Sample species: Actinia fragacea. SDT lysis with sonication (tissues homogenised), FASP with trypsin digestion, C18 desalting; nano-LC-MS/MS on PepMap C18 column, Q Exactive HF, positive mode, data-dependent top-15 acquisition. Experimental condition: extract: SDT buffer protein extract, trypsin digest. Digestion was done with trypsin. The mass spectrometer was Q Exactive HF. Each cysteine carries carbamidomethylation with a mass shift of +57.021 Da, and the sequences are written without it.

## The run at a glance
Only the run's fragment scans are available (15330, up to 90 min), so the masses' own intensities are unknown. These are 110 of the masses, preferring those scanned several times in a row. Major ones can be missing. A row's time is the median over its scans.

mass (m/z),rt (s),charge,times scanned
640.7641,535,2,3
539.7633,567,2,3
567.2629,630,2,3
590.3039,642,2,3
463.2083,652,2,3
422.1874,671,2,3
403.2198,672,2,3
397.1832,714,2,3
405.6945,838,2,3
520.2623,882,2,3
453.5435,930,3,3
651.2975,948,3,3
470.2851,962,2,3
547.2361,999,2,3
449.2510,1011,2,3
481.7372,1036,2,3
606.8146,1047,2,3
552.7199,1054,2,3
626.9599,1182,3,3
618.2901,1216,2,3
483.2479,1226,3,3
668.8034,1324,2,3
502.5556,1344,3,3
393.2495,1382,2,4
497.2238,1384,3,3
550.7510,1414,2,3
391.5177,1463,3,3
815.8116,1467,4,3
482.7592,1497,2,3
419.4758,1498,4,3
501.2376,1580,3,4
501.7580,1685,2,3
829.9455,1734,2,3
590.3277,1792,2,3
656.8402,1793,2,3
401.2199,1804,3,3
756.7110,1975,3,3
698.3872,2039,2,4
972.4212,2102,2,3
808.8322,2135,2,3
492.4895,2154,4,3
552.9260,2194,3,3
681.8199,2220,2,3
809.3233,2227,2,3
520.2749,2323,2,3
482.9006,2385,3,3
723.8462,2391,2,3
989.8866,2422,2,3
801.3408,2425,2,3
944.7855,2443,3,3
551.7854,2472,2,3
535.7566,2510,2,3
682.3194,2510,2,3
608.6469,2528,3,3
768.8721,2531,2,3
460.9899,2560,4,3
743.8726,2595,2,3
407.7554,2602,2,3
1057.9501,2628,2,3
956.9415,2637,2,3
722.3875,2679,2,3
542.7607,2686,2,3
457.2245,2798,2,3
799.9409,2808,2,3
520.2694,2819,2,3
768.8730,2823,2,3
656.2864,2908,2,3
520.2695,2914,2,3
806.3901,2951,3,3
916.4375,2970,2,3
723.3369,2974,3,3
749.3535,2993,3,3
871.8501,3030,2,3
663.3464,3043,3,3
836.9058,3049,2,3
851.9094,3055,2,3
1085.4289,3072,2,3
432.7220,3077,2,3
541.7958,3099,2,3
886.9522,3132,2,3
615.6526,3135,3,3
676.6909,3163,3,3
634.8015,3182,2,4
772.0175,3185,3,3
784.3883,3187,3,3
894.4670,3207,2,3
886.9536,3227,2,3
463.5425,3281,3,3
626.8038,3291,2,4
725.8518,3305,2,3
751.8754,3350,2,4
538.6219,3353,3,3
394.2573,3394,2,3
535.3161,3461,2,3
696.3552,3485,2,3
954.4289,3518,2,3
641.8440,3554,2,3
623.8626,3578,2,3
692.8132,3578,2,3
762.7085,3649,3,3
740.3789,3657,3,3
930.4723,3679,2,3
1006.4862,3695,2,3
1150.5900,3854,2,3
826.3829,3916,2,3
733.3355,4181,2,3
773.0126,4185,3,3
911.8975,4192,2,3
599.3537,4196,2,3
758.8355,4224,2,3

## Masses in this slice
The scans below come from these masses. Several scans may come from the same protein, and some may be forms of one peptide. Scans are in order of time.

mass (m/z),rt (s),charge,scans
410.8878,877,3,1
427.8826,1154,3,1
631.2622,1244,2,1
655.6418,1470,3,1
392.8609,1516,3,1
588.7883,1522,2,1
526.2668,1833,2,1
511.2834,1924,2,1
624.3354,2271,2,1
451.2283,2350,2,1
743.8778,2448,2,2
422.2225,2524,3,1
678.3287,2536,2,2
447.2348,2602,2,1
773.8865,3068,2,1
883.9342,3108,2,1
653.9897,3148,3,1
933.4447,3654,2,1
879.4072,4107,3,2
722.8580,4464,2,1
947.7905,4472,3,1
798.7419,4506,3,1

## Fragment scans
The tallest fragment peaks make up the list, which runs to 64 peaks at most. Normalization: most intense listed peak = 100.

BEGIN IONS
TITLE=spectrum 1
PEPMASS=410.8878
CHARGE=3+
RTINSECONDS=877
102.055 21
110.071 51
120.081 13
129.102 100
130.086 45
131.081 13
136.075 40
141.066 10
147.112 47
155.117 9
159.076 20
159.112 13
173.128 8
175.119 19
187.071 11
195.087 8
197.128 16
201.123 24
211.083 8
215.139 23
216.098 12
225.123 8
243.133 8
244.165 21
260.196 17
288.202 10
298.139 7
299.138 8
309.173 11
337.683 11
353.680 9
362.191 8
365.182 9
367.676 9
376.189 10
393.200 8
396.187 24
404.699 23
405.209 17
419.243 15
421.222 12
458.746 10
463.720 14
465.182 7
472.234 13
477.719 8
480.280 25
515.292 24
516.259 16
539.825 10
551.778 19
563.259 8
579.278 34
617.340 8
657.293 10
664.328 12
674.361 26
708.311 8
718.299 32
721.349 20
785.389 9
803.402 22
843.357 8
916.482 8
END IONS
Ions assigned: 147.112 y1 +K | 260.196 y2 +L | 480.280 y4 +GY | 617.340 y5 +H | 309.173 y5 2+ | 674.361 y6 +G | 337.683 y6 2+ | 803.402 y7 +E | 916.482 y8 +L | 458.746 y8 2+ | 516.259 y9 2+ +D | 551.778 y10 2+ +A | 376.189 b7 2+ | 404.699 b8 2+ +G | 129.102 y1-H2O | 130.086 y1-NH3 | 785.389 y7-H2O | 393.200 y7-H2O 2+ | 298.139 b3-NH3 | 367.676 b7-NH3 2+ | 396.187 b8-NH3 2+ | 477.719 b9-NH3 2+ | 405.209 precursor-NH3 3+ | 159.076 int(AD-CO) | 187.071 int(AD) | 195.087 int(GH) | 215.139 int(LE-CO) | 225.123 int(LE-H2O) | 243.133 int(LE) | 102.055 immonium E | 110.071 immonium H | 136.075 immonium Y
Assignment: KADLEGHGYLK
Match probability: 0.99
Source protein: Uncharacterized protein LOC116292849 (LOC116292849, A0A6P8HTP1, Actinia tenebrosa)

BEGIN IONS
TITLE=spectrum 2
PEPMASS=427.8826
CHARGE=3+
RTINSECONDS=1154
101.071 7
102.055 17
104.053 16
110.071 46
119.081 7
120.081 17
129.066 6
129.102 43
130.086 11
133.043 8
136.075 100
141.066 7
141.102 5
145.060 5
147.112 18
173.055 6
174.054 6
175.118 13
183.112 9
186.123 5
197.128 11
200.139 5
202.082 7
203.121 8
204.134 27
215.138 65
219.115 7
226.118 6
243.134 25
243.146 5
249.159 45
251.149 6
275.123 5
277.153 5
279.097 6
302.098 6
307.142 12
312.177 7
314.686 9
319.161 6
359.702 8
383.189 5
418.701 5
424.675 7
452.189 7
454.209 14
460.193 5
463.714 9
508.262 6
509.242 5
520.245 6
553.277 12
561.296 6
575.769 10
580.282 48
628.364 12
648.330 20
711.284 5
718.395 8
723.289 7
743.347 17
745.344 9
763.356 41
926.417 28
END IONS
Ions assigned: 147.112 y1 +K | 204.134 y2 +G | 319.161 y3 +D | 561.296 y5 +NK | 648.330 y6 +S | 763.356 y7 +D | 926.417 y8 +Y | 463.714 y8 2+ | 243.134 b2 +IE | 129.102 y1-H2O | 130.086 y1-NH3 | 186.123 y2-H2O | 745.344 y7-H2O | 575.769 y10-H2O 2+ | 215.138 a2 | 145.060 int(DG-CO) | 173.055 int(DG) | 202.082 int(SN) | 243.146 int(NK) | 249.159 int(LY-CO) | 277.153 int(LY) | 279.097 int(YD) | 102.055 immonium E | 136.075 immonium Y
Assignment: IELYDSNKDGK
Match probability: 0.99
Source protein: Calbindin-32-like isoform X1 (LOC116306424, A0A6P8J2P9, Actinia tenebrosa)

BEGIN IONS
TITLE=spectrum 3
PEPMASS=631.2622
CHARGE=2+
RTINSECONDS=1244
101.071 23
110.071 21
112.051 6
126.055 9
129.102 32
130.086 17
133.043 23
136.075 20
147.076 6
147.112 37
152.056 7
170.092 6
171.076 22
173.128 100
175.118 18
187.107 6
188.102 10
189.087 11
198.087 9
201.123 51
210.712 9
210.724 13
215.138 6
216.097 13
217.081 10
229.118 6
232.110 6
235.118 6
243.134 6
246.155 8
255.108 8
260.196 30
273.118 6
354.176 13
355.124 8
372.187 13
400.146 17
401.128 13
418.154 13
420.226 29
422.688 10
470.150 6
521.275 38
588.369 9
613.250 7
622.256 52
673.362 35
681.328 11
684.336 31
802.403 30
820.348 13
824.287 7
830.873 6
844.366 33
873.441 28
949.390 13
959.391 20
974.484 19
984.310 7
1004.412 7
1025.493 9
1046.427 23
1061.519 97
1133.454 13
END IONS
Ions assigned: 147.112 y1 +K | 260.196 y2 +L | 420.226 y3 +C | 521.275 y4 +T | 684.336 y5 +Y | 844.366 y6 +C | 422.688 y6 2+ | 959.391 y7 +D | 1046.427 y8 +S | 1133.454 y9 +S | 216.097 b2 +QS | 418.154 b4 +SD | 129.102 y1-H2O | 130.086 y1-NH3 | 198.087 b2-H2O | 400.146 b4-H2O | 401.128 b4-NH3 | 824.287 b7-H2O | 984.310 b8-H2O | 101.071 a1 | 188.102 a2 | 622.256 precursor-H2O 2+ | 133.043 immonium C(cam) | 136.075 immonium Y
Assignment: QSSDCYTCLK
Match probability: 0.99
Source protein: Barrier-to-autointegration factor-like protein (LOC116294882, A0A6P8HSL3, Actinia tenebrosa)

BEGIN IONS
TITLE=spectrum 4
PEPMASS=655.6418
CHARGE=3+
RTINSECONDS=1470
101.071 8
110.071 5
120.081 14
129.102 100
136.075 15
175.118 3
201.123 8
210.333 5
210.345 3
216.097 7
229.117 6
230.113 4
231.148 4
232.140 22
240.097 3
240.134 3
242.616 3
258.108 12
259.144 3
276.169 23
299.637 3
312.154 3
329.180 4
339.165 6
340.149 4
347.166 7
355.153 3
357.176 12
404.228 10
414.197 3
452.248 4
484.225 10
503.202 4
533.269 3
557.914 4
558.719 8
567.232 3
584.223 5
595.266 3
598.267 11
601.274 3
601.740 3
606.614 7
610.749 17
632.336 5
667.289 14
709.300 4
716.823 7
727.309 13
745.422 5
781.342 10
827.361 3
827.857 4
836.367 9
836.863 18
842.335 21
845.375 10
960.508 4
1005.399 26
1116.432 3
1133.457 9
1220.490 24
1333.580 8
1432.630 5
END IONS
Ions assigned: 175.118 y1 +R | 232.140 y2 +G | 347.166 y3 +D | 484.225 y4 +H | 242.616 y4 2+ | 598.267 y5 +N | 299.637 y5 2+ | 727.309 y6 +E | 842.335 y7 +D | 1005.399 y8 +Y | 503.202 y8 2+ | 1133.457 y9 +Q | 567.232 y9 2+ | 1220.490 y10 +S | 610.749 y10 2+ | 1333.580 y11 +L | 667.289 y11 2+ | 1432.630 y12 +V | 716.823 y12 2+ | 781.342 y13 2+ +E | 845.375 y14 2+ +Q | 606.614 y15 3+ +K | 276.169 b2 +FK | 404.228 b3 +Q | 533.269 b4 +E | 632.336 b5 +V | 745.422 b6 +L | 960.508 b8 +SQ | 709.300 y6-H2O | 355.153 y6-H2O 2+ | 1116.432 y9-NH3 | 558.719 y9-NH3 2+ | 601.740 y10-H2O 2+ | 836.367 y14-H2O 2+ | 836.863 y14-NH3 2+ | 259.144 b2-NH3 | 201.123 int(LS) | 216.097 int(SQ) | 229.117 int(EV) | 230.113 int(QE-CO) | 240.097 int(QE-H2O) | 258.108 int(QE) | 329.180 int(LSQ) | 339.165 int(QEV-H2O) | 357.176 int(QEV) | 101.071 immonium Q | 110.071 immonium H | 120.081 immonium F | 136.075 immonium Y
Assignment: FKQEVLSQYDENHDGR
Match probability: 0.99
Source protein: Calbindin-32-like isoform X1 (LOC116306424, A0A6P8J2P9, Actinia tenebrosa)

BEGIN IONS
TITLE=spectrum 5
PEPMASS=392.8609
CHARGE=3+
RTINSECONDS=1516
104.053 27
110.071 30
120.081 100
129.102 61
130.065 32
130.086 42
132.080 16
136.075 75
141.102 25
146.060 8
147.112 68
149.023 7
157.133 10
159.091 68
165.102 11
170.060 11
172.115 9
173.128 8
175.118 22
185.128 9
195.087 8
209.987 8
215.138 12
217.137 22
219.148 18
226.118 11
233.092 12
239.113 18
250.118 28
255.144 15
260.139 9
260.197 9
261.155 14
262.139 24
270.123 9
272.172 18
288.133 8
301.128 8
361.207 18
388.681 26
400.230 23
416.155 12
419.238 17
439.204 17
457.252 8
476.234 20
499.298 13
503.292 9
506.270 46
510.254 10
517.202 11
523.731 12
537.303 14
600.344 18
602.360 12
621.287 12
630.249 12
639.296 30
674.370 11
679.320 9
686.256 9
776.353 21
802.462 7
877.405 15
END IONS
Ions assigned: 147.112 y1 +K | 262.139 y2 +D | 361.207 y3 +V | 476.234 y4 +D | 639.296 y5 +Y | 776.353 y6 +H | 388.681 y6 2+ | 877.405 y7 +T | 439.204 y7 2+ | 129.102 y1-H2O | 130.086 y1-NH3 | 621.287 y5-H2O | 523.731 y8-NH3 2+ | 272.172 a2 | 416.155 int(HYD) | 517.202 int(THYD) | 110.071 immonium H | 136.075 immonium Y | 159.091 immonium W
Assignment: IWTHYDVDK
Match probability: 0.99
Source protein: Calbindin-32-like isoform X1 (LOC116306424, A0A6P8J2P9, Actinia tenebrosa)

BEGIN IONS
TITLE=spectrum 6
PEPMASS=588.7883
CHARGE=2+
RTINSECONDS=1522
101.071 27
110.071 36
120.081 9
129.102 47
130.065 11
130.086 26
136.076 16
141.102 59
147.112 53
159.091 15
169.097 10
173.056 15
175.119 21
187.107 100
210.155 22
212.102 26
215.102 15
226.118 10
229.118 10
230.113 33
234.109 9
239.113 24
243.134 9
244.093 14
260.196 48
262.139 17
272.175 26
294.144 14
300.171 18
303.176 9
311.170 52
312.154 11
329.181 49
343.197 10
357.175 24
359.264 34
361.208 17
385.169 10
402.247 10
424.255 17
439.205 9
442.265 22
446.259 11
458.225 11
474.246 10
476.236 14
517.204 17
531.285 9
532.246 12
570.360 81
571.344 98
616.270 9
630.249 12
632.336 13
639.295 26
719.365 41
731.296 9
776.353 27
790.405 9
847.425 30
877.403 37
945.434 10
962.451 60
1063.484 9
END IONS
The same neutral mass as scan 5, in a different charge state and at about the same time. The peaks in common include that scan's y1, y2, y3, y4, y5, y6, y7 and y7 2+.
Ions assigned: 147.112 y1 +K | 262.139 y2 +D | 361.208 y3 +V | 476.236 y4 +D | 639.295 y5 +Y | 776.353 y6 +H | 877.403 y7 +T | 439.205 y7 2+ | 1063.484 y8 +W | 532.246 y8 2+ | 300.171 b2 +IW | 458.225 b7 2+ | 129.102 y1-H2O | 130.086 y1-NH3 | 343.197 y3-H2O | 272.175 a2 | 517.204 int(THYD) | 110.071 immonium H | 136.076 immonium Y | 159.091 immonium W
Assignment: IWTHYDVDK
Match probability: 0.99
Source protein: Calbindin-32-like isoform X1 (LOC116306424, A0A6P8J2P9, Actinia tenebrosa)

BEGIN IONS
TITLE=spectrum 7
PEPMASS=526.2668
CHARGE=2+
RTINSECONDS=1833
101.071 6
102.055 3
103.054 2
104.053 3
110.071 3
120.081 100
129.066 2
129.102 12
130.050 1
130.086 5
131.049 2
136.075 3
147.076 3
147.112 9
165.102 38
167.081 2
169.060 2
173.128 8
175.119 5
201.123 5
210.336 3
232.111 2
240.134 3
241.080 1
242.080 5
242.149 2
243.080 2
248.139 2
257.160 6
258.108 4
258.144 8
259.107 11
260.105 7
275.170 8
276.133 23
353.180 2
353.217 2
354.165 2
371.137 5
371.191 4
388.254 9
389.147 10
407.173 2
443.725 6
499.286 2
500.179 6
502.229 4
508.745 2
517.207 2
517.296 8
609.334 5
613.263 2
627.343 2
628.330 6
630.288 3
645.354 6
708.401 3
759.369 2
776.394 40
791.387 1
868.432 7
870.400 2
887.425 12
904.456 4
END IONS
Ions assigned: 147.112 y1 +K | 275.170 y2 +Q | 388.254 y3 +L | 517.296 y4 +E | 645.354 y5 +Q | 776.394 y6 +M | 904.456 y7 +Q | 276.133 b2 +FQ | 407.173 b3 +M | 129.102 y1-H2O | 130.086 y1-NH3 | 257.160 y2-H2O | 258.144 y2-NH3 | 499.286 y4-H2O | 627.343 y5-H2O | 628.330 y5-NH3 | 759.369 y6-NH3 | 443.725 y7-H2O 2+ | 259.107 b2-NH3 | 248.139 a2 | 232.111 int(QM-CO) | 242.149 int(LQ) | 258.108 int(QE) | 260.105 int(QM) | 353.180 int(QEL-H2O) | 371.137 int(MQE-H2O) | 371.191 int(QEL) | 389.147 int(MQE) | 502.229 int(MQEL) | 517.207 int(QMQE) | 101.071 immonium Q | 102.055 immonium E | 104.053 immonium M | 120.081 immonium F
Assignment: FQMQELQK
Match probability: 0.99
Source protein: Calbindin-32-like isoform X1 (LOC116306424, A0A6P8J2P9, Actinia tenebrosa)

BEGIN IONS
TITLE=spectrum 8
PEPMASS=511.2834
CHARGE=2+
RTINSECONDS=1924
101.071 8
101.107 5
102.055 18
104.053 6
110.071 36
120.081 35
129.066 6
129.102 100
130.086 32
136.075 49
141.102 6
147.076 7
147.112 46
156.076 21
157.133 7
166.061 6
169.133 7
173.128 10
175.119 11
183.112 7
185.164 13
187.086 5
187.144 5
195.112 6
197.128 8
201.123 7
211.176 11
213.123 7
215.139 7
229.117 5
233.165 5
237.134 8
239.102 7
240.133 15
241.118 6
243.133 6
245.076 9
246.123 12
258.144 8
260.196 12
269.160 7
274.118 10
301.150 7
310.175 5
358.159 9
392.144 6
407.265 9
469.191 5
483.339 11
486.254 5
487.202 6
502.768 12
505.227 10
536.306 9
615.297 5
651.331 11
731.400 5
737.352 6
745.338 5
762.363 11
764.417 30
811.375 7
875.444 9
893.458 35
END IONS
Ions assigned: 147.112 y1 +K | 260.196 y2 +L | 407.265 y3 +F | 536.306 y4 +E | 651.331 y5 +D | 764.417 y6 +L | 893.458 y7 +E | 258.144 b2 +KE | 486.254 b4 +LD | 615.297 b5 +E | 762.363 b6 +F | 875.444 b7 +L | 129.102 y1-H2O | 130.086 y1-NH3 | 240.133 b2-H2O | 241.118 b2-NH3 | 745.338 b6-NH3 | 101.107 a1 | 502.768 precursor-NH3 2+ | 358.159 int(ELD) | 392.144 int(DEF) | 487.202 int(ELDE) | 505.227 int(LDEF) | 102.055 immonium E | 120.081 immonium F
Assignment: KELDEFLK
Match probability: 0.99
Source protein: Calbindin-32-like isoform X1 (LOC116306424, A0A6P8J2P9, Actinia tenebrosa)

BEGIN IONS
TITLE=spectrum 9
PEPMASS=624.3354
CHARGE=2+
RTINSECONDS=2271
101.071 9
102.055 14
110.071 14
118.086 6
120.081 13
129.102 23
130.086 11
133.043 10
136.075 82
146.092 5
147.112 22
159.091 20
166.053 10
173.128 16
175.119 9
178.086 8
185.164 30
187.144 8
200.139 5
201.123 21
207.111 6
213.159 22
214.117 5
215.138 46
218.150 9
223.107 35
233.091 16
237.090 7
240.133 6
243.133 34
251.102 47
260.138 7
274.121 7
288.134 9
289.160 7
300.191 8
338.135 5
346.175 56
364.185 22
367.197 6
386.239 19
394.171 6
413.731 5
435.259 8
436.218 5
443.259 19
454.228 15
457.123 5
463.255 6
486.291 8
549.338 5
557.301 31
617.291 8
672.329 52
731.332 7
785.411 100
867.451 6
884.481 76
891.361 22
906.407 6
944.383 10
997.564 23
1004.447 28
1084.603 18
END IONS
Ions assigned: 147.112 y1 +K | 218.150 y2 +A | 386.239 y4 +PA | 443.259 y5 +G | 557.301 y6 +N | 672.329 y7 +D | 785.411 y8 +L | 884.481 y9 +V | 997.564 y10 +I | 1084.603 y11 +S | 251.102 b2 +YS | 364.185 b3 +I | 463.255 b4 +V | 129.102 y1-H2O | 130.086 y1-NH3 | 200.139 y2-H2O | 201.123 y2-NH3 | 867.451 y9-NH3 | 233.091 b2-H2O | 346.175 b3-H2O | 223.107 a2 | 435.259 a4 | 185.164 int(IV-CO) | 213.159 int(IV) | 240.133 int(PAA) | 300.191 int(SIV) | 136.075 immonium Y
Assignment: YSIVLDNGPAAK
Match probability: 0.99
Source protein: Aminopeptidase W07G4.4 (LOC116302420, A0A6P8IMG4, Actinia tenebrosa)

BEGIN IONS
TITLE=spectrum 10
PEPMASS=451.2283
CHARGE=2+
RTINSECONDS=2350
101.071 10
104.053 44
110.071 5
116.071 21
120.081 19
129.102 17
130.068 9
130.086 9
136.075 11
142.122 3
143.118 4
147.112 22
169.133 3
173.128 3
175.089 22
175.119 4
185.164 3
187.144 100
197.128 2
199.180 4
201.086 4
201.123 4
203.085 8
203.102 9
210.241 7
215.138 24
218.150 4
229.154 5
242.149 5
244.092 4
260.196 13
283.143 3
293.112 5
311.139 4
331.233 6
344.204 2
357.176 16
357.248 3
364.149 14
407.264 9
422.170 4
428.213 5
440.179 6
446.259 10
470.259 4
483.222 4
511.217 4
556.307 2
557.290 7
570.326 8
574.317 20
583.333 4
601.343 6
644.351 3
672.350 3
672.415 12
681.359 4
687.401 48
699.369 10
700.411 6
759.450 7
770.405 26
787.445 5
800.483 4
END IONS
Ions assigned: 147.112 y1 +K | 260.196 y2 +L | 407.264 y3 +F | 570.326 y4 +Y | 699.369 y5 +E | 770.405 y6 +A | 203.085 b2 +MA | 129.102 y1-H2O | 130.086 y1-NH3 | 681.359 y5-H2O | 175.089 a2 | 364.149 int(AEY) | 422.170 int(EYF-H2O) | 440.179 int(EYF) | 511.217 int(AEYF) | 104.053 immonium M | 120.081 immonium F | 136.075 immonium Y
Assignment: MAEYFLK
Match probability: 0.99
Source protein: Aminopeptidase W07G4.4 (LOC116302420, A0A6P8IMG4, Actinia tenebrosa)

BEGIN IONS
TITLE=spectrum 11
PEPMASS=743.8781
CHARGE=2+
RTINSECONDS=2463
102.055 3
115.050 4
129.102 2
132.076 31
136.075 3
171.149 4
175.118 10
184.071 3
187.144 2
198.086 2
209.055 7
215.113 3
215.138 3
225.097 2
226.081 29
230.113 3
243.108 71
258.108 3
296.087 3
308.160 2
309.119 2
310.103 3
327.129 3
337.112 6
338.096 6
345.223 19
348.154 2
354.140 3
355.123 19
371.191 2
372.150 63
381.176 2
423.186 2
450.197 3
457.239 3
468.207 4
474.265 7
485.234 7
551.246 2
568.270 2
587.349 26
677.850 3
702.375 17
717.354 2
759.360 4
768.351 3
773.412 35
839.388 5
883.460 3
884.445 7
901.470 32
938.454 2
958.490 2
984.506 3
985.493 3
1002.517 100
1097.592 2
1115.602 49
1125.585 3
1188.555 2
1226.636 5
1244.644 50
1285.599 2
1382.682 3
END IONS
Ions assigned: 175.118 y1 +R | 345.223 y3 +GI | 474.265 y4 +E | 587.349 y5 +L | 702.375 y6 +D | 773.412 y7 +A | 901.470 y8 +Q | 1002.517 y9 +T | 1115.602 y10 +I | 1244.644 y11 +E | 243.108 b2 +NQ | 372.150 b3 +E | 485.234 b4 +I | 457.239 y4-NH3 | 883.460 y8-H2O | 884.445 y8-NH3 | 984.506 y9-H2O | 985.493 y9-NH3 | 1097.592 y10-H2O | 1226.636 y11-H2O | 677.850 y12-H2O 2+ | 225.097 b2-H2O | 226.081 b2-NH3 | 354.140 b3-H2O | 355.123 b3-NH3 | 468.207 b4-NH3 | 568.270 b5-H2O | 768.351 b7-NH3 | 215.113 a2 | 187.144 int(IT-CO) | 215.138 int(IT) | 230.113 int(TQ) | 258.108 int(QE) | 371.191 int(QEI) | 102.055 immonium E
Assignment: NQEITQADLEGIR
Match probability: 0.99
Source protein: Calbindin-32-like isoform X1 (LOC116306424, A0A6P8J2P9, Actinia tenebrosa)

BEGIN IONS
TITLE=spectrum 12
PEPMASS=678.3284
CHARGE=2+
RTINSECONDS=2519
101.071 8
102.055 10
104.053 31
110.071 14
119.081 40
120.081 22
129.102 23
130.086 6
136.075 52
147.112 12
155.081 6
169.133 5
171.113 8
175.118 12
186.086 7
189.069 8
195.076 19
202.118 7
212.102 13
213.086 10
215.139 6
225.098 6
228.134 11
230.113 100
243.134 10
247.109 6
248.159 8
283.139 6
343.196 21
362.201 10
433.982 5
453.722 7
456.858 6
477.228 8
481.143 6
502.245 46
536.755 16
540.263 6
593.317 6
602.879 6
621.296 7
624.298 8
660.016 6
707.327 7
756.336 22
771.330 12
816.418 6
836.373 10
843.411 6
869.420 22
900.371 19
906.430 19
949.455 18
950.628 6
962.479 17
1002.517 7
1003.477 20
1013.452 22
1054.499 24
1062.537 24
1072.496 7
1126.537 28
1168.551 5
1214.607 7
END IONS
Ions assigned: 147.112 y1 +K | 362.201 y3 +TN | 477.228 y4 +D | 624.298 y5 +F | 771.330 y6 +M[Oxidation] | 900.371 y7 +E | 1013.452 y8 +L | 1126.537 y9 +I | 230.113 b2 +TQ | 343.196 b3 +I | 129.102 y1-H2O | 130.086 y1-NH3 | 707.327 y6-CH4SO | 836.373 y7-CH4SO | 949.455 y8-CH4SO | 1062.537 y9-CH4SO | 212.102 b2-H2O | 213.086 b2-NH3 | 202.118 a2 | 101.071 immonium Q | 102.055 immonium E | 104.053 immonium M | 120.081 immonium F
Assignment: TQILEM[Oxidation]FDTNK
Match probability: 0.99
Source protein: Calbindin-32-like isoform X1 (LOC116306424, A0A6P8J2P9, Actinia tenebrosa)

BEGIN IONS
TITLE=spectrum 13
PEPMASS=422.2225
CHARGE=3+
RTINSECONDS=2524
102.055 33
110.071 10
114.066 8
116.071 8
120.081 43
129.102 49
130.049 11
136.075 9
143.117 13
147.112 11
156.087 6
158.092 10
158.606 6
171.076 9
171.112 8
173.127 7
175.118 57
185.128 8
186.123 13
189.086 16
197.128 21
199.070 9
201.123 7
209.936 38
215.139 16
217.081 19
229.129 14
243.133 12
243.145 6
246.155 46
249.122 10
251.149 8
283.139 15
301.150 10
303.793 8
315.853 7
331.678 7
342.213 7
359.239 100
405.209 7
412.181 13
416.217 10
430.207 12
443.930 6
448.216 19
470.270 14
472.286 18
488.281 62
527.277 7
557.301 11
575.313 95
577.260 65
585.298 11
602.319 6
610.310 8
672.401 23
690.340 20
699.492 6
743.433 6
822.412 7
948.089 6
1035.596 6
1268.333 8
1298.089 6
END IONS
Ions assigned: 175.118 y1 +R | 246.155 y2 +A | 359.239 y3 +L | 488.281 y4 +E | 575.313 y5 +S | 301.150 b3 +DGK | 448.216 b4 +F | 577.260 b5 +E | 690.340 b6 +L | 158.092 y1-NH3 | 229.129 y2-NH3 | 342.213 y3-NH3 | 470.270 y4-H2O | 557.301 y5-H2O | 283.139 b3-H2O | 430.207 b4-H2O | 416.217 precursor-H2O 3+ | 173.127 int(LS-CO) | 185.128 int(LA) | 186.123 int(GK) | 189.086 int(SE-CO) | 199.070 int(SE-H2O) | 201.123 int(LS) | 215.139 int(EL-CO) | 217.081 int(SE) | 243.133 int(EL) | 405.209 int(KFE) | 102.055 immonium E | 120.081 immonium F
Assignment: DGKFELSELAR
Match probability: 0.99
Source protein: Calbindin-32-like isoform X1 (LOC116306424, A0A6P8J2P9, Actinia tenebrosa)

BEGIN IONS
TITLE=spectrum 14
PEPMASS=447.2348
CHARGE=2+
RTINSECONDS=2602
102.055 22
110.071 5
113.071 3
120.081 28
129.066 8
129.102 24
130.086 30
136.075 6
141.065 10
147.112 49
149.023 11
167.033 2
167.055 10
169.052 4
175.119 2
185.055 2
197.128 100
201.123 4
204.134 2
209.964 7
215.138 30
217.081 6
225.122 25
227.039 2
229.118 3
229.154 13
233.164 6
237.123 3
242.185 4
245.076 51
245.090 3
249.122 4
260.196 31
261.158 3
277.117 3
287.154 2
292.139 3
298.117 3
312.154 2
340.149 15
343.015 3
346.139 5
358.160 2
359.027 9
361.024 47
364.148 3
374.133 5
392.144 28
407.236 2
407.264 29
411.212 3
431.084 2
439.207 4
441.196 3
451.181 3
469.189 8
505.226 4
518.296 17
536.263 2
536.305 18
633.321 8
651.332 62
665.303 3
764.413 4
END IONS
Relative to scan 8, the neutral mass is about 128.10 Da lighter. Recurring here: that scan's y1, y2, y3, y4, y5 and y6. Moved by the same mass: scan 8's b4 to 358.160 (b3 here).
Ions assigned: 147.112 y1 +K | 260.196 y2 +L | 407.264 y3 +F | 536.305 y4 +E | 651.332 y5 +D | 764.413 y6 +L | 358.160 b3 +ELD | 129.102 y1-H2O | 130.086 y1-NH3 | 242.185 y2-H2O | 518.296 y4-H2O | 633.321 y5-H2O | 225.122 b2-H2O | 340.149 b3-H2O | 469.189 b4-H2O | 102.055 a1 | 215.138 a2 | 201.123 int(LD-CO) | 217.081 int(DE-CO) | 229.118 int(LD) | 233.164 int(FL-CO) | 245.076 int(DE) | 249.122 int(EF-CO) | 261.158 int(FL) | 277.117 int(EF) | 374.133 int(DEF-H2O) | 392.144 int(DEF) | 505.226 int(LDEF) | 120.081 immonium F
Assignment: ELDEFLK
Match probability: 0.99
Source protein: Calbindin-32-like isoform X1 (LOC116306424, A0A6P8J2P9, Actinia tenebrosa)

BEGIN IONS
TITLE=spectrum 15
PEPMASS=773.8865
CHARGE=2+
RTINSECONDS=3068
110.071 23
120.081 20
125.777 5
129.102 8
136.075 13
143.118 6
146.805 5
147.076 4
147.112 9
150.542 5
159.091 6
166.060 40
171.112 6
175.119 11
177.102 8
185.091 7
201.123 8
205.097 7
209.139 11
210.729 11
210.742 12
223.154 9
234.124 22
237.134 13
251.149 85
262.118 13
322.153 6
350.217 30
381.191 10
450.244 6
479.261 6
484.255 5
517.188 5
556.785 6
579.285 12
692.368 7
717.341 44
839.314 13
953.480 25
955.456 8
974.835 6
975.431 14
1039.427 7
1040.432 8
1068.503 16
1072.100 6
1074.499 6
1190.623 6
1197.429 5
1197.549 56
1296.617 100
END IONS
Ions assigned: 175.119 y1 +R | 450.244 y3 +QF | 579.285 y4 +E | 692.368 y5 +I | 953.480 y7 +NF | 1068.503 y8 +D | 1197.549 y9 +E | 1296.617 y10 +V | 717.341 y11 2+ +H | 251.149 b2 +IH | 350.217 b3 +V | 479.261 b4 +E | 223.154 a2 | 209.139 int(HV-CO) | 234.124 int(NF-CO) | 237.134 int(HV) | 262.118 int(NF) | 110.071 immonium H | 120.081 immonium F
Assignment: IHVEDNFIEQFR
Match probability: 0.99
Source protein: Calbindin-32-like isoform X1 (LOC116306424, A0A6P8J2P9, Actinia tenebrosa)

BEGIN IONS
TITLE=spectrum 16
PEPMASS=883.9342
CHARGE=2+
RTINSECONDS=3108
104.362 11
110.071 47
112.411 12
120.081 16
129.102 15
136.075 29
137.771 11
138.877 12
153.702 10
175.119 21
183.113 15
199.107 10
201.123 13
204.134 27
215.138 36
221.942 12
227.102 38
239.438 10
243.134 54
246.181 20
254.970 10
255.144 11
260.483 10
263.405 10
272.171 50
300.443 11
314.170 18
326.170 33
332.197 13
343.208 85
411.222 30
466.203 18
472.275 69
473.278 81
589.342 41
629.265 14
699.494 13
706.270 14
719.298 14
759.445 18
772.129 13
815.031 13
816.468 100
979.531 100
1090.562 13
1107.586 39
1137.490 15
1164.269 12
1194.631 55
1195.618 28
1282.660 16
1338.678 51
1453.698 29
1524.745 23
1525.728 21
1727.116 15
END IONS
Ions assigned: 175.119 y1 +R | 272.171 y2 +P | 343.208 y3 +A | 589.342 y5 +FV | 759.445 y7 +GI | 816.468 y8 +G | 979.531 y9 +Y | 1107.586 y10 +Q | 1194.631 y11 +S | 1338.678 y13 +GS | 1453.698 y14 +D | 1524.745 y15 +A | 243.134 b2 +IE | 314.170 b3 +A | 255.144 y2-NH3 | 1090.562 y10-NH3 | 215.138 a2 | 120.081 immonium F | 136.075 immonium Y
Assignment: IEADGSSQYGGIFVAPR
Match probability: 0.90
Source protein: Uncharacterized protein LOC116286609 (LOC116286609, A0A6P8H8E7, Actinia tenebrosa)

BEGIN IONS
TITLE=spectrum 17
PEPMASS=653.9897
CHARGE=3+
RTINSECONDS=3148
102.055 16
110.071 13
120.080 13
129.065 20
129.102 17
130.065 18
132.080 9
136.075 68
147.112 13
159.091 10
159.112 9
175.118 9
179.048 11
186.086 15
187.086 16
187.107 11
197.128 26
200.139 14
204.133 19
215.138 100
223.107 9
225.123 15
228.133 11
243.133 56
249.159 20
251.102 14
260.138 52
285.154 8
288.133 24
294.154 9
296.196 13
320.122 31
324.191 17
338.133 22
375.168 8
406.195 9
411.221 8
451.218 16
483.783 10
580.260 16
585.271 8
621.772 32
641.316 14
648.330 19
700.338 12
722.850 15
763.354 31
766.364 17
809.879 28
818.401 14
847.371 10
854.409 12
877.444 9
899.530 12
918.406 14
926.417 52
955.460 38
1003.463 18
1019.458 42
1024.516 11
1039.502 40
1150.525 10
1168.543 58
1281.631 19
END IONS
Compared with scan 2, the neutral mass is about 678.32 Da heavier. Shared peaks include scan 2's y1, y2, y6, y7 and y8.
Ions assigned: 147.112 y1 +K | 204.133 y2 +G | 648.330 y6 | 763.354 y7 +D | 926.417 y8 +Y | 1039.502 y9 +L | 1168.543 y10 +E | 1281.631 y11 +I | 641.316 y11 2+ | 722.850 y12 2+ +Y | 766.364 y13 2+ +S | 809.879 y14 2+ +S | 243.133 b2 +EL | 129.102 y1-H2O | 187.107 y2-NH3 | 1150.525 y10-H2O | 225.123 b2-H2O | 324.191 b3-H2O | 411.221 b4-H2O | 102.055 a1 | 215.138 a2 | 223.107 int(SY-CO) | 251.102 int(SY) | 320.122 int(SSY-H2O) | 338.133 int(SSY) | 406.195 int(YIE) | 451.218 int(SSYI) | 136.075 immonium Y
Assignment: ELVSSYIELYDSNKDGK
Match probability: 0.99
Source protein: Calbindin-32-like isoform X1 (LOC116306424, A0A6P8J2P9, Actinia tenebrosa)
Likely interfering peptide: TWTAM[Oxidation]NTYFR [z=2] - 175.118 y1 | 288.133 b2 | 700.338 y5 | 847.371 y6 | 918.406 y7 | 1019.458 y8

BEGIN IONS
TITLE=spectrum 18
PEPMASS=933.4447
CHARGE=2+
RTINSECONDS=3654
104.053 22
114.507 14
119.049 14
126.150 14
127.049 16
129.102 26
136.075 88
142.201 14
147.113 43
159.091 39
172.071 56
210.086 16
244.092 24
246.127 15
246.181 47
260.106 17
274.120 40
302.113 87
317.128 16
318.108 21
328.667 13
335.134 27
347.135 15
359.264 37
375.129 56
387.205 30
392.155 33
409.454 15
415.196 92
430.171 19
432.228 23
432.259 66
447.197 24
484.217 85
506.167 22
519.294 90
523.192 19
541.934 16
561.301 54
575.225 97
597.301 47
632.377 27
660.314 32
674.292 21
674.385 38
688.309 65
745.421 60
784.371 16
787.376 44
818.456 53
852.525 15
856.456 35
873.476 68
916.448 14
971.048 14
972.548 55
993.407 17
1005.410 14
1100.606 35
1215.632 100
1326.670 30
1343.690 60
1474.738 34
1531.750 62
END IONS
Ions assigned: 147.113 y1 +K | 246.181 y2 +V | 432.259 y3 +W | 561.301 y4 +E | 674.385 y5 +L | 745.421 y6 +A | 873.476 y7 +Q | 972.548 y8 +V | 1100.606 y9 +Q | 1215.632 y10 +D | 1343.690 y11 +Q | 1474.738 y12 +M | 1531.750 y13 +G | 172.071 b2 +GN | 335.134 b3 +Y | 392.155 b4 +G | 523.192 b5 +M | 993.407 b9 | 129.102 y1-H2O | 856.456 y7-NH3 | 1326.670 y11-NH3 | 318.108 b3-NH3 | 375.129 b4-NH3 | 506.167 b5-NH3 | 244.092 int(QD) | 260.106 int(MQ) | 317.128 int(GMQ) | 415.196 int(EWV) | 104.053 immonium M | 136.075 immonium Y | 159.091 immonium W
Assignment: GNYGMQDQVQALEWVK
Match probability: 0.99
Source protein: Uncharacterized protein LOC116305864 (LOC116305864, A0A6P8J0K9, Actinia tenebrosa)

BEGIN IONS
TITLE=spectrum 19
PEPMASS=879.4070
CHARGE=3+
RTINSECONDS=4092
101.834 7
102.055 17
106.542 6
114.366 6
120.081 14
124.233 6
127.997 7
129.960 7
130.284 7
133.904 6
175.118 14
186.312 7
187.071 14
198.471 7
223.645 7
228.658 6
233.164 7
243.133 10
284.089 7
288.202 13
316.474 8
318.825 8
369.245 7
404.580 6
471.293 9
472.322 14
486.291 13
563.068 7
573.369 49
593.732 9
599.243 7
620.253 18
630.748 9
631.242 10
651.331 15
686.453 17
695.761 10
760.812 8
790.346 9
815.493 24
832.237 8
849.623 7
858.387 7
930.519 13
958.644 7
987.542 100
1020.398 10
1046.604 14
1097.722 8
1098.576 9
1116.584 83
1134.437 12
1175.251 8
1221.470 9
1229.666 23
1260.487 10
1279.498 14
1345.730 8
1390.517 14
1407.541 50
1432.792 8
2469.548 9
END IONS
Ions assigned: 175.118 y1 +R | 288.202 y2 +L | 472.322 y4 +AL | 573.369 y5 +T | 686.453 y6 +I | 815.493 y7 +E | 930.519 y8 +D | 987.542 y9 +G | 1116.584 y10 +E | 1229.666 y11 +I | 790.346 b6 | 1020.398 b8 +DD | 1134.437 b9 +N | 1221.470 b10 +S | 1407.541 b12 +GE | 760.812 b13 2+ +I | 1098.576 y10-H2O | 1260.487 b11-H2O | 630.748 b11-H2O 2+ | 631.242 b11-NH3 2+ | 1390.517 b12-NH3 | 695.761 b12-NH3 2+ | 233.164 a2 | 187.071 int(GE) | 243.133 int(EI) | 102.055 immonium E | 120.081 immonium F
Assignment: LFNHYDDDNSGEIEGDEITALLR
Match probability: 0.99
Source protein: Calbindin-32-like isoform X1 (LOC116306424, A0A6P8J2P9, Actinia tenebrosa)

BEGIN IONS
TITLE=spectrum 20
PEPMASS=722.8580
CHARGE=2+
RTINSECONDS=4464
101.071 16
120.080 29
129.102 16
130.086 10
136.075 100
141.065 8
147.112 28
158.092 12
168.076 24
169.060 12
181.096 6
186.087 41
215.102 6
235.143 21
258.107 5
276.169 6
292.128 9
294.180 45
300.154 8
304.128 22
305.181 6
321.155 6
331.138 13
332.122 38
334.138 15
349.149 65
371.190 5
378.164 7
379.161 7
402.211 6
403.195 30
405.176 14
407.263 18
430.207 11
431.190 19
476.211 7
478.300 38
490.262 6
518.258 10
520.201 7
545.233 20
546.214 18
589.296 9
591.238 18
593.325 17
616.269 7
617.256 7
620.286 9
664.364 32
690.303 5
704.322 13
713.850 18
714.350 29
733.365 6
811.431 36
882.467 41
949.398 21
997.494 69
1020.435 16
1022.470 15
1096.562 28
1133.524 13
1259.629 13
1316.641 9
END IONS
Ions assigned: 147.112 y1 +K | 294.180 y2 +F | 407.263 y3 +L | 478.300 y4 +A | 593.325 y5 +D | 664.364 y6 +A | 811.431 y7 +F | 882.467 y8 +A | 997.494 y9 +D | 1096.562 y10 +V | 1259.629 y11 +Y | 1316.641 y12 +G | 186.087 b2 +QG | 349.149 b3 +Y | 129.102 y1-H2O | 130.086 y1-NH3 | 276.169 y2-H2O | 168.076 b2-H2O | 169.060 b2-NH3 | 331.138 b3-H2O | 332.122 b3-NH3 | 430.207 b4-H2O | 431.190 b4-NH3 | 545.233 b5-H2O | 546.214 b5-NH3 | 616.269 b6-H2O | 617.256 b6-NH3 | 949.398 b9-H2O | 1020.435 b10-H2O | 1133.524 b11-H2O | 101.071 a1 | 158.092 a2 | 321.155 a3 | 713.850 precursor-H2O 2+ | 215.102 int(VD) | 258.107 int(ADA) | 300.154 int(DAL) | 334.138 int(DAF) | 371.190 int(ADAL) | 378.164 int(YVD) | 405.176 int(DAFA) | 120.080 immonium F | 136.075 immonium Y | 714.350 precursor-H2O 2+ isotope
Assignment: QGYVDAFADALFK
Match probability: 0.99
Source protein: Uncharacterized protein LOC116305864 (LOC116305864, A0A6P8J0K9, Actinia tenebrosa)

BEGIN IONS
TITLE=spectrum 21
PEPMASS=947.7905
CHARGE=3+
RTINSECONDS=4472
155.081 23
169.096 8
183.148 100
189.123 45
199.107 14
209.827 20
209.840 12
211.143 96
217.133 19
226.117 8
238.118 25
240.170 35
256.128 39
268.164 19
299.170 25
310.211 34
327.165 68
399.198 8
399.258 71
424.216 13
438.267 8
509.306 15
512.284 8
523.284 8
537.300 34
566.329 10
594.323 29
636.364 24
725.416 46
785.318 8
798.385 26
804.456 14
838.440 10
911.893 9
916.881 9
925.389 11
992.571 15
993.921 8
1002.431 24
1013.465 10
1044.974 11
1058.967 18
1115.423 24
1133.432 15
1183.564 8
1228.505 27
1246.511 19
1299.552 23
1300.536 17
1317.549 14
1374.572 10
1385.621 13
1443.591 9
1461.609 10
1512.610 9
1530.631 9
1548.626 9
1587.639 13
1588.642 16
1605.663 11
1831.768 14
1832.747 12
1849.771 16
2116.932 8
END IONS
Ions assigned: 189.123 y2 +VA | 399.258 y4 +PI | 725.416 y8 | 992.571 y11 +PGI | 1133.432 b9 | 1246.511 b10 +I | 1317.549 b11 +A | 1374.572 b12 +G | 1461.609 b13 +S | 1548.626 b14 +S | 1605.663 b15 +G | 1849.771 b17 +PF | 925.389 b17 2+ | 1002.431 b19 2+ +PG | 2116.932 b20 +I | 1058.967 b20 2+ | 1115.423 b9-H2O | 1228.505 b10-H2O | 1299.552 b11-H2O | 1443.591 b13-H2O | 1530.631 b14-H2O | 1587.639 b15-H2O | 1831.768 b17-H2O | 199.107 a2 | 226.117 int(GAP) | 238.118 int(PTG-H2O) | 256.128 int(PTG) | 268.164 int(PGI) | 310.211 int(PIV) | 327.165 int(PTGA) | 399.198 int(GPFP) | 424.216 int(PTGAP) | 512.284 int(PFPGI) | 523.284 int(PGIPTG) | 537.300 int(PTGAPI) | 1588.642 b15-H2O isotope
Assignment: EPICFSHM[Oxidation]DIAGSSGPFPGIPTGAPIVA
Match probability: 0.75
Other contenders: EP[Oxidation]ICFSHMDIAGSSGPFPGIPTGAPIVA (prob. 0.15); something else (prob. 0.10)
Source protein: Aminopeptidase W07G4.4 (LOC116302420, A0A6P8IMG4, Actinia tenebrosa)

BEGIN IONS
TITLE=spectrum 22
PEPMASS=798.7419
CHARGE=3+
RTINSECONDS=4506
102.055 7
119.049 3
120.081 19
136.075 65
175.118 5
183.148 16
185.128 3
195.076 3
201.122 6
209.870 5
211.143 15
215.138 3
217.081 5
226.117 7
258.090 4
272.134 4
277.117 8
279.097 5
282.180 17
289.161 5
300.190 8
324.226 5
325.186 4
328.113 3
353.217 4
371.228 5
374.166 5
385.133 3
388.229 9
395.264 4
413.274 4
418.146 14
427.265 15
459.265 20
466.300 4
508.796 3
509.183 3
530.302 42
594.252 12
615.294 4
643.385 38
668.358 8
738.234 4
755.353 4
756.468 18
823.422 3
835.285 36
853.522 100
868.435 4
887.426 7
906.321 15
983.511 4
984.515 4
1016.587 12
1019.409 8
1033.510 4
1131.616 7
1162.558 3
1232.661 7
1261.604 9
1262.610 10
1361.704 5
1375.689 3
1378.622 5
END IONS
Ions assigned: 175.118 y1 +R | 289.161 y2 +N | 388.229 y3 +V | 459.265 y4 +A | 530.302 y5 +A | 643.385 y6 +L | 756.468 y7 +L | 853.522 y8 +P | 427.265 y8 2+ | 1016.587 y9 +Y | 508.796 y9 2+ | 1131.616 y10 +D | 1232.661 y11 +T | 1361.704 y12 +E | 201.122 b2 +IS | 300.190 b3 +V | 413.274 b4 +L | 1033.510 b10 | 1162.558 b11 +E | 1378.622 b13 +TD | 272.134 y2-NH3 | 282.180 b3-H2O | 395.264 b4-H2O | 466.300 b5-H2O | 868.435 b9-H2O | 183.148 int(PL-CO) | 185.128 int(LA) | 211.143 int(PL) | 217.081 int(ES) | 277.117 int(FE) | 279.097 int(DY) | 324.226 int(PLL) | 371.228 int(SVLA) | 509.183 int(ETDY) | 102.055 immonium E | 120.081 immonium F | 136.075 immonium Y
Assignment: ISVLADESAFETDYPLLAAVNR
Match probability: 0.99
Source protein: Aminopeptidase W07G4.4 (LOC116302420, A0A6P8IMG4, Actinia tenebrosa)

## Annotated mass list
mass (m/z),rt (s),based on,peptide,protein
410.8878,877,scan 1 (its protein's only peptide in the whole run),KADLEGHGYLK,Uncharacterized protein LOC116292849 (A0A6P8HTP1) (rests on one peptide)
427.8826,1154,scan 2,IELYDSNKDGK,Calbindin-32-like isoform X1 (A0A6P8J2P9)
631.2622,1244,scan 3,QSSDCYTCLK,Barrier-to-autointegration factor-like protein (A0A6P8HSL3)
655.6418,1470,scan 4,FKQEVLSQYDENHDGR,Calbindin-32-like isoform X1 (A0A6P8J2P9)
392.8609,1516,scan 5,IWTHYDVDK,Calbindin-32-like isoform X1 (A0A6P8J2P9)
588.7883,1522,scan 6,IWTHYDVDK,Calbindin-32-like isoform X1 (A0A6P8J2P9)
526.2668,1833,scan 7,FQMQELQK,Calbindin-32-like isoform X1 (A0A6P8J2P9)
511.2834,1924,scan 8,KELDEFLK,Calbindin-32-like isoform X1 (A0A6P8J2P9)
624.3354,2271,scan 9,YSIVLDNGPAAK,Aminopeptidase W07G4.4 (A0A6P8IMG4)
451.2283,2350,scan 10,MAEYFLK,Aminopeptidase W07G4.4 (A0A6P8IMG4)
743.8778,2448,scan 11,NQEITQADLEGIR,Calbindin-32-like isoform X1 (A0A6P8J2P9)
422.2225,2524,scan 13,DGKFELSELAR,Calbindin-32-like isoform X1 (A0A6P8J2P9)
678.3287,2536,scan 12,TQILEM[Oxidation]FDTNK,Calbindin-32-like isoform X1 (A0A6P8J2P9)
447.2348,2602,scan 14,ELDEFLK,Calbindin-32-like isoform X1 (A0A6P8J2P9)
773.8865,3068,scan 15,IHVEDNFIEQFR,Calbindin-32-like isoform X1 (A0A6P8J2P9)
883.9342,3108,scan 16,IEADGSSQYGGIFVAPR,Uncharacterized protein LOC116286609 (A0A6P8H8E7)
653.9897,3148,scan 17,ELVSSYIELYDSNKDGK,Calbindin-32-like isoform X1 (A0A6P8J2P9)
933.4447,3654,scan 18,GNYGMQDQVQALEWVK,Uncharacterized protein LOC116305864 (A0A6P8J0K9)
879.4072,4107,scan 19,LFNHYDDDNSGEIEGDEITALLR,Calbindin-32-like isoform X1 (A0A6P8J2P9)
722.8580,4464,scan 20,QGYVDAFADALFK,Uncharacterized protein LOC116305864 (A0A6P8J0K9)
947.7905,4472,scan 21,EPICFSHM[Oxidation]DIAGSSGPFPGIPTGAPIVA (site uncertain),Aminopeptidase W07G4.4 (A0A6P8IMG4)
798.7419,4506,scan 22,ISVLADESAFETDYPLLAAVNR,Aminopeptidase W07G4.4 (A0A6P8IMG4)

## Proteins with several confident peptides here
- Scans 2, 4, 5, 6, 7, 8, 11, 12, 13, 14, 15, 17 and 19: 12 peptides of Calbindin-32-like isoform X1 (LOC116306424, A0A6P8J2P9, Actinia tenebrosa). These scans cover residues 34-41, 60-83, 110-118, 149-173, 175-186, 199-221 and 230-253 of its 269 residues.
- Scans 9, 10, 21 and 22: 4 peptides of Aminopeptidase W07G4.4 (LOC116302420, A0A6P8IMG4, Actinia tenebrosa). These scans cover residues 209-230, 389-400 and 477-511 of its 514 residues.
- Scans 18 and 20: 2 peptides of Uncharacterized protein LOC116305864 (LOC116305864, A0A6P8J0K9, Actinia tenebrosa). These scans cover residues 105-120 and 322-334 of its 1116 residues.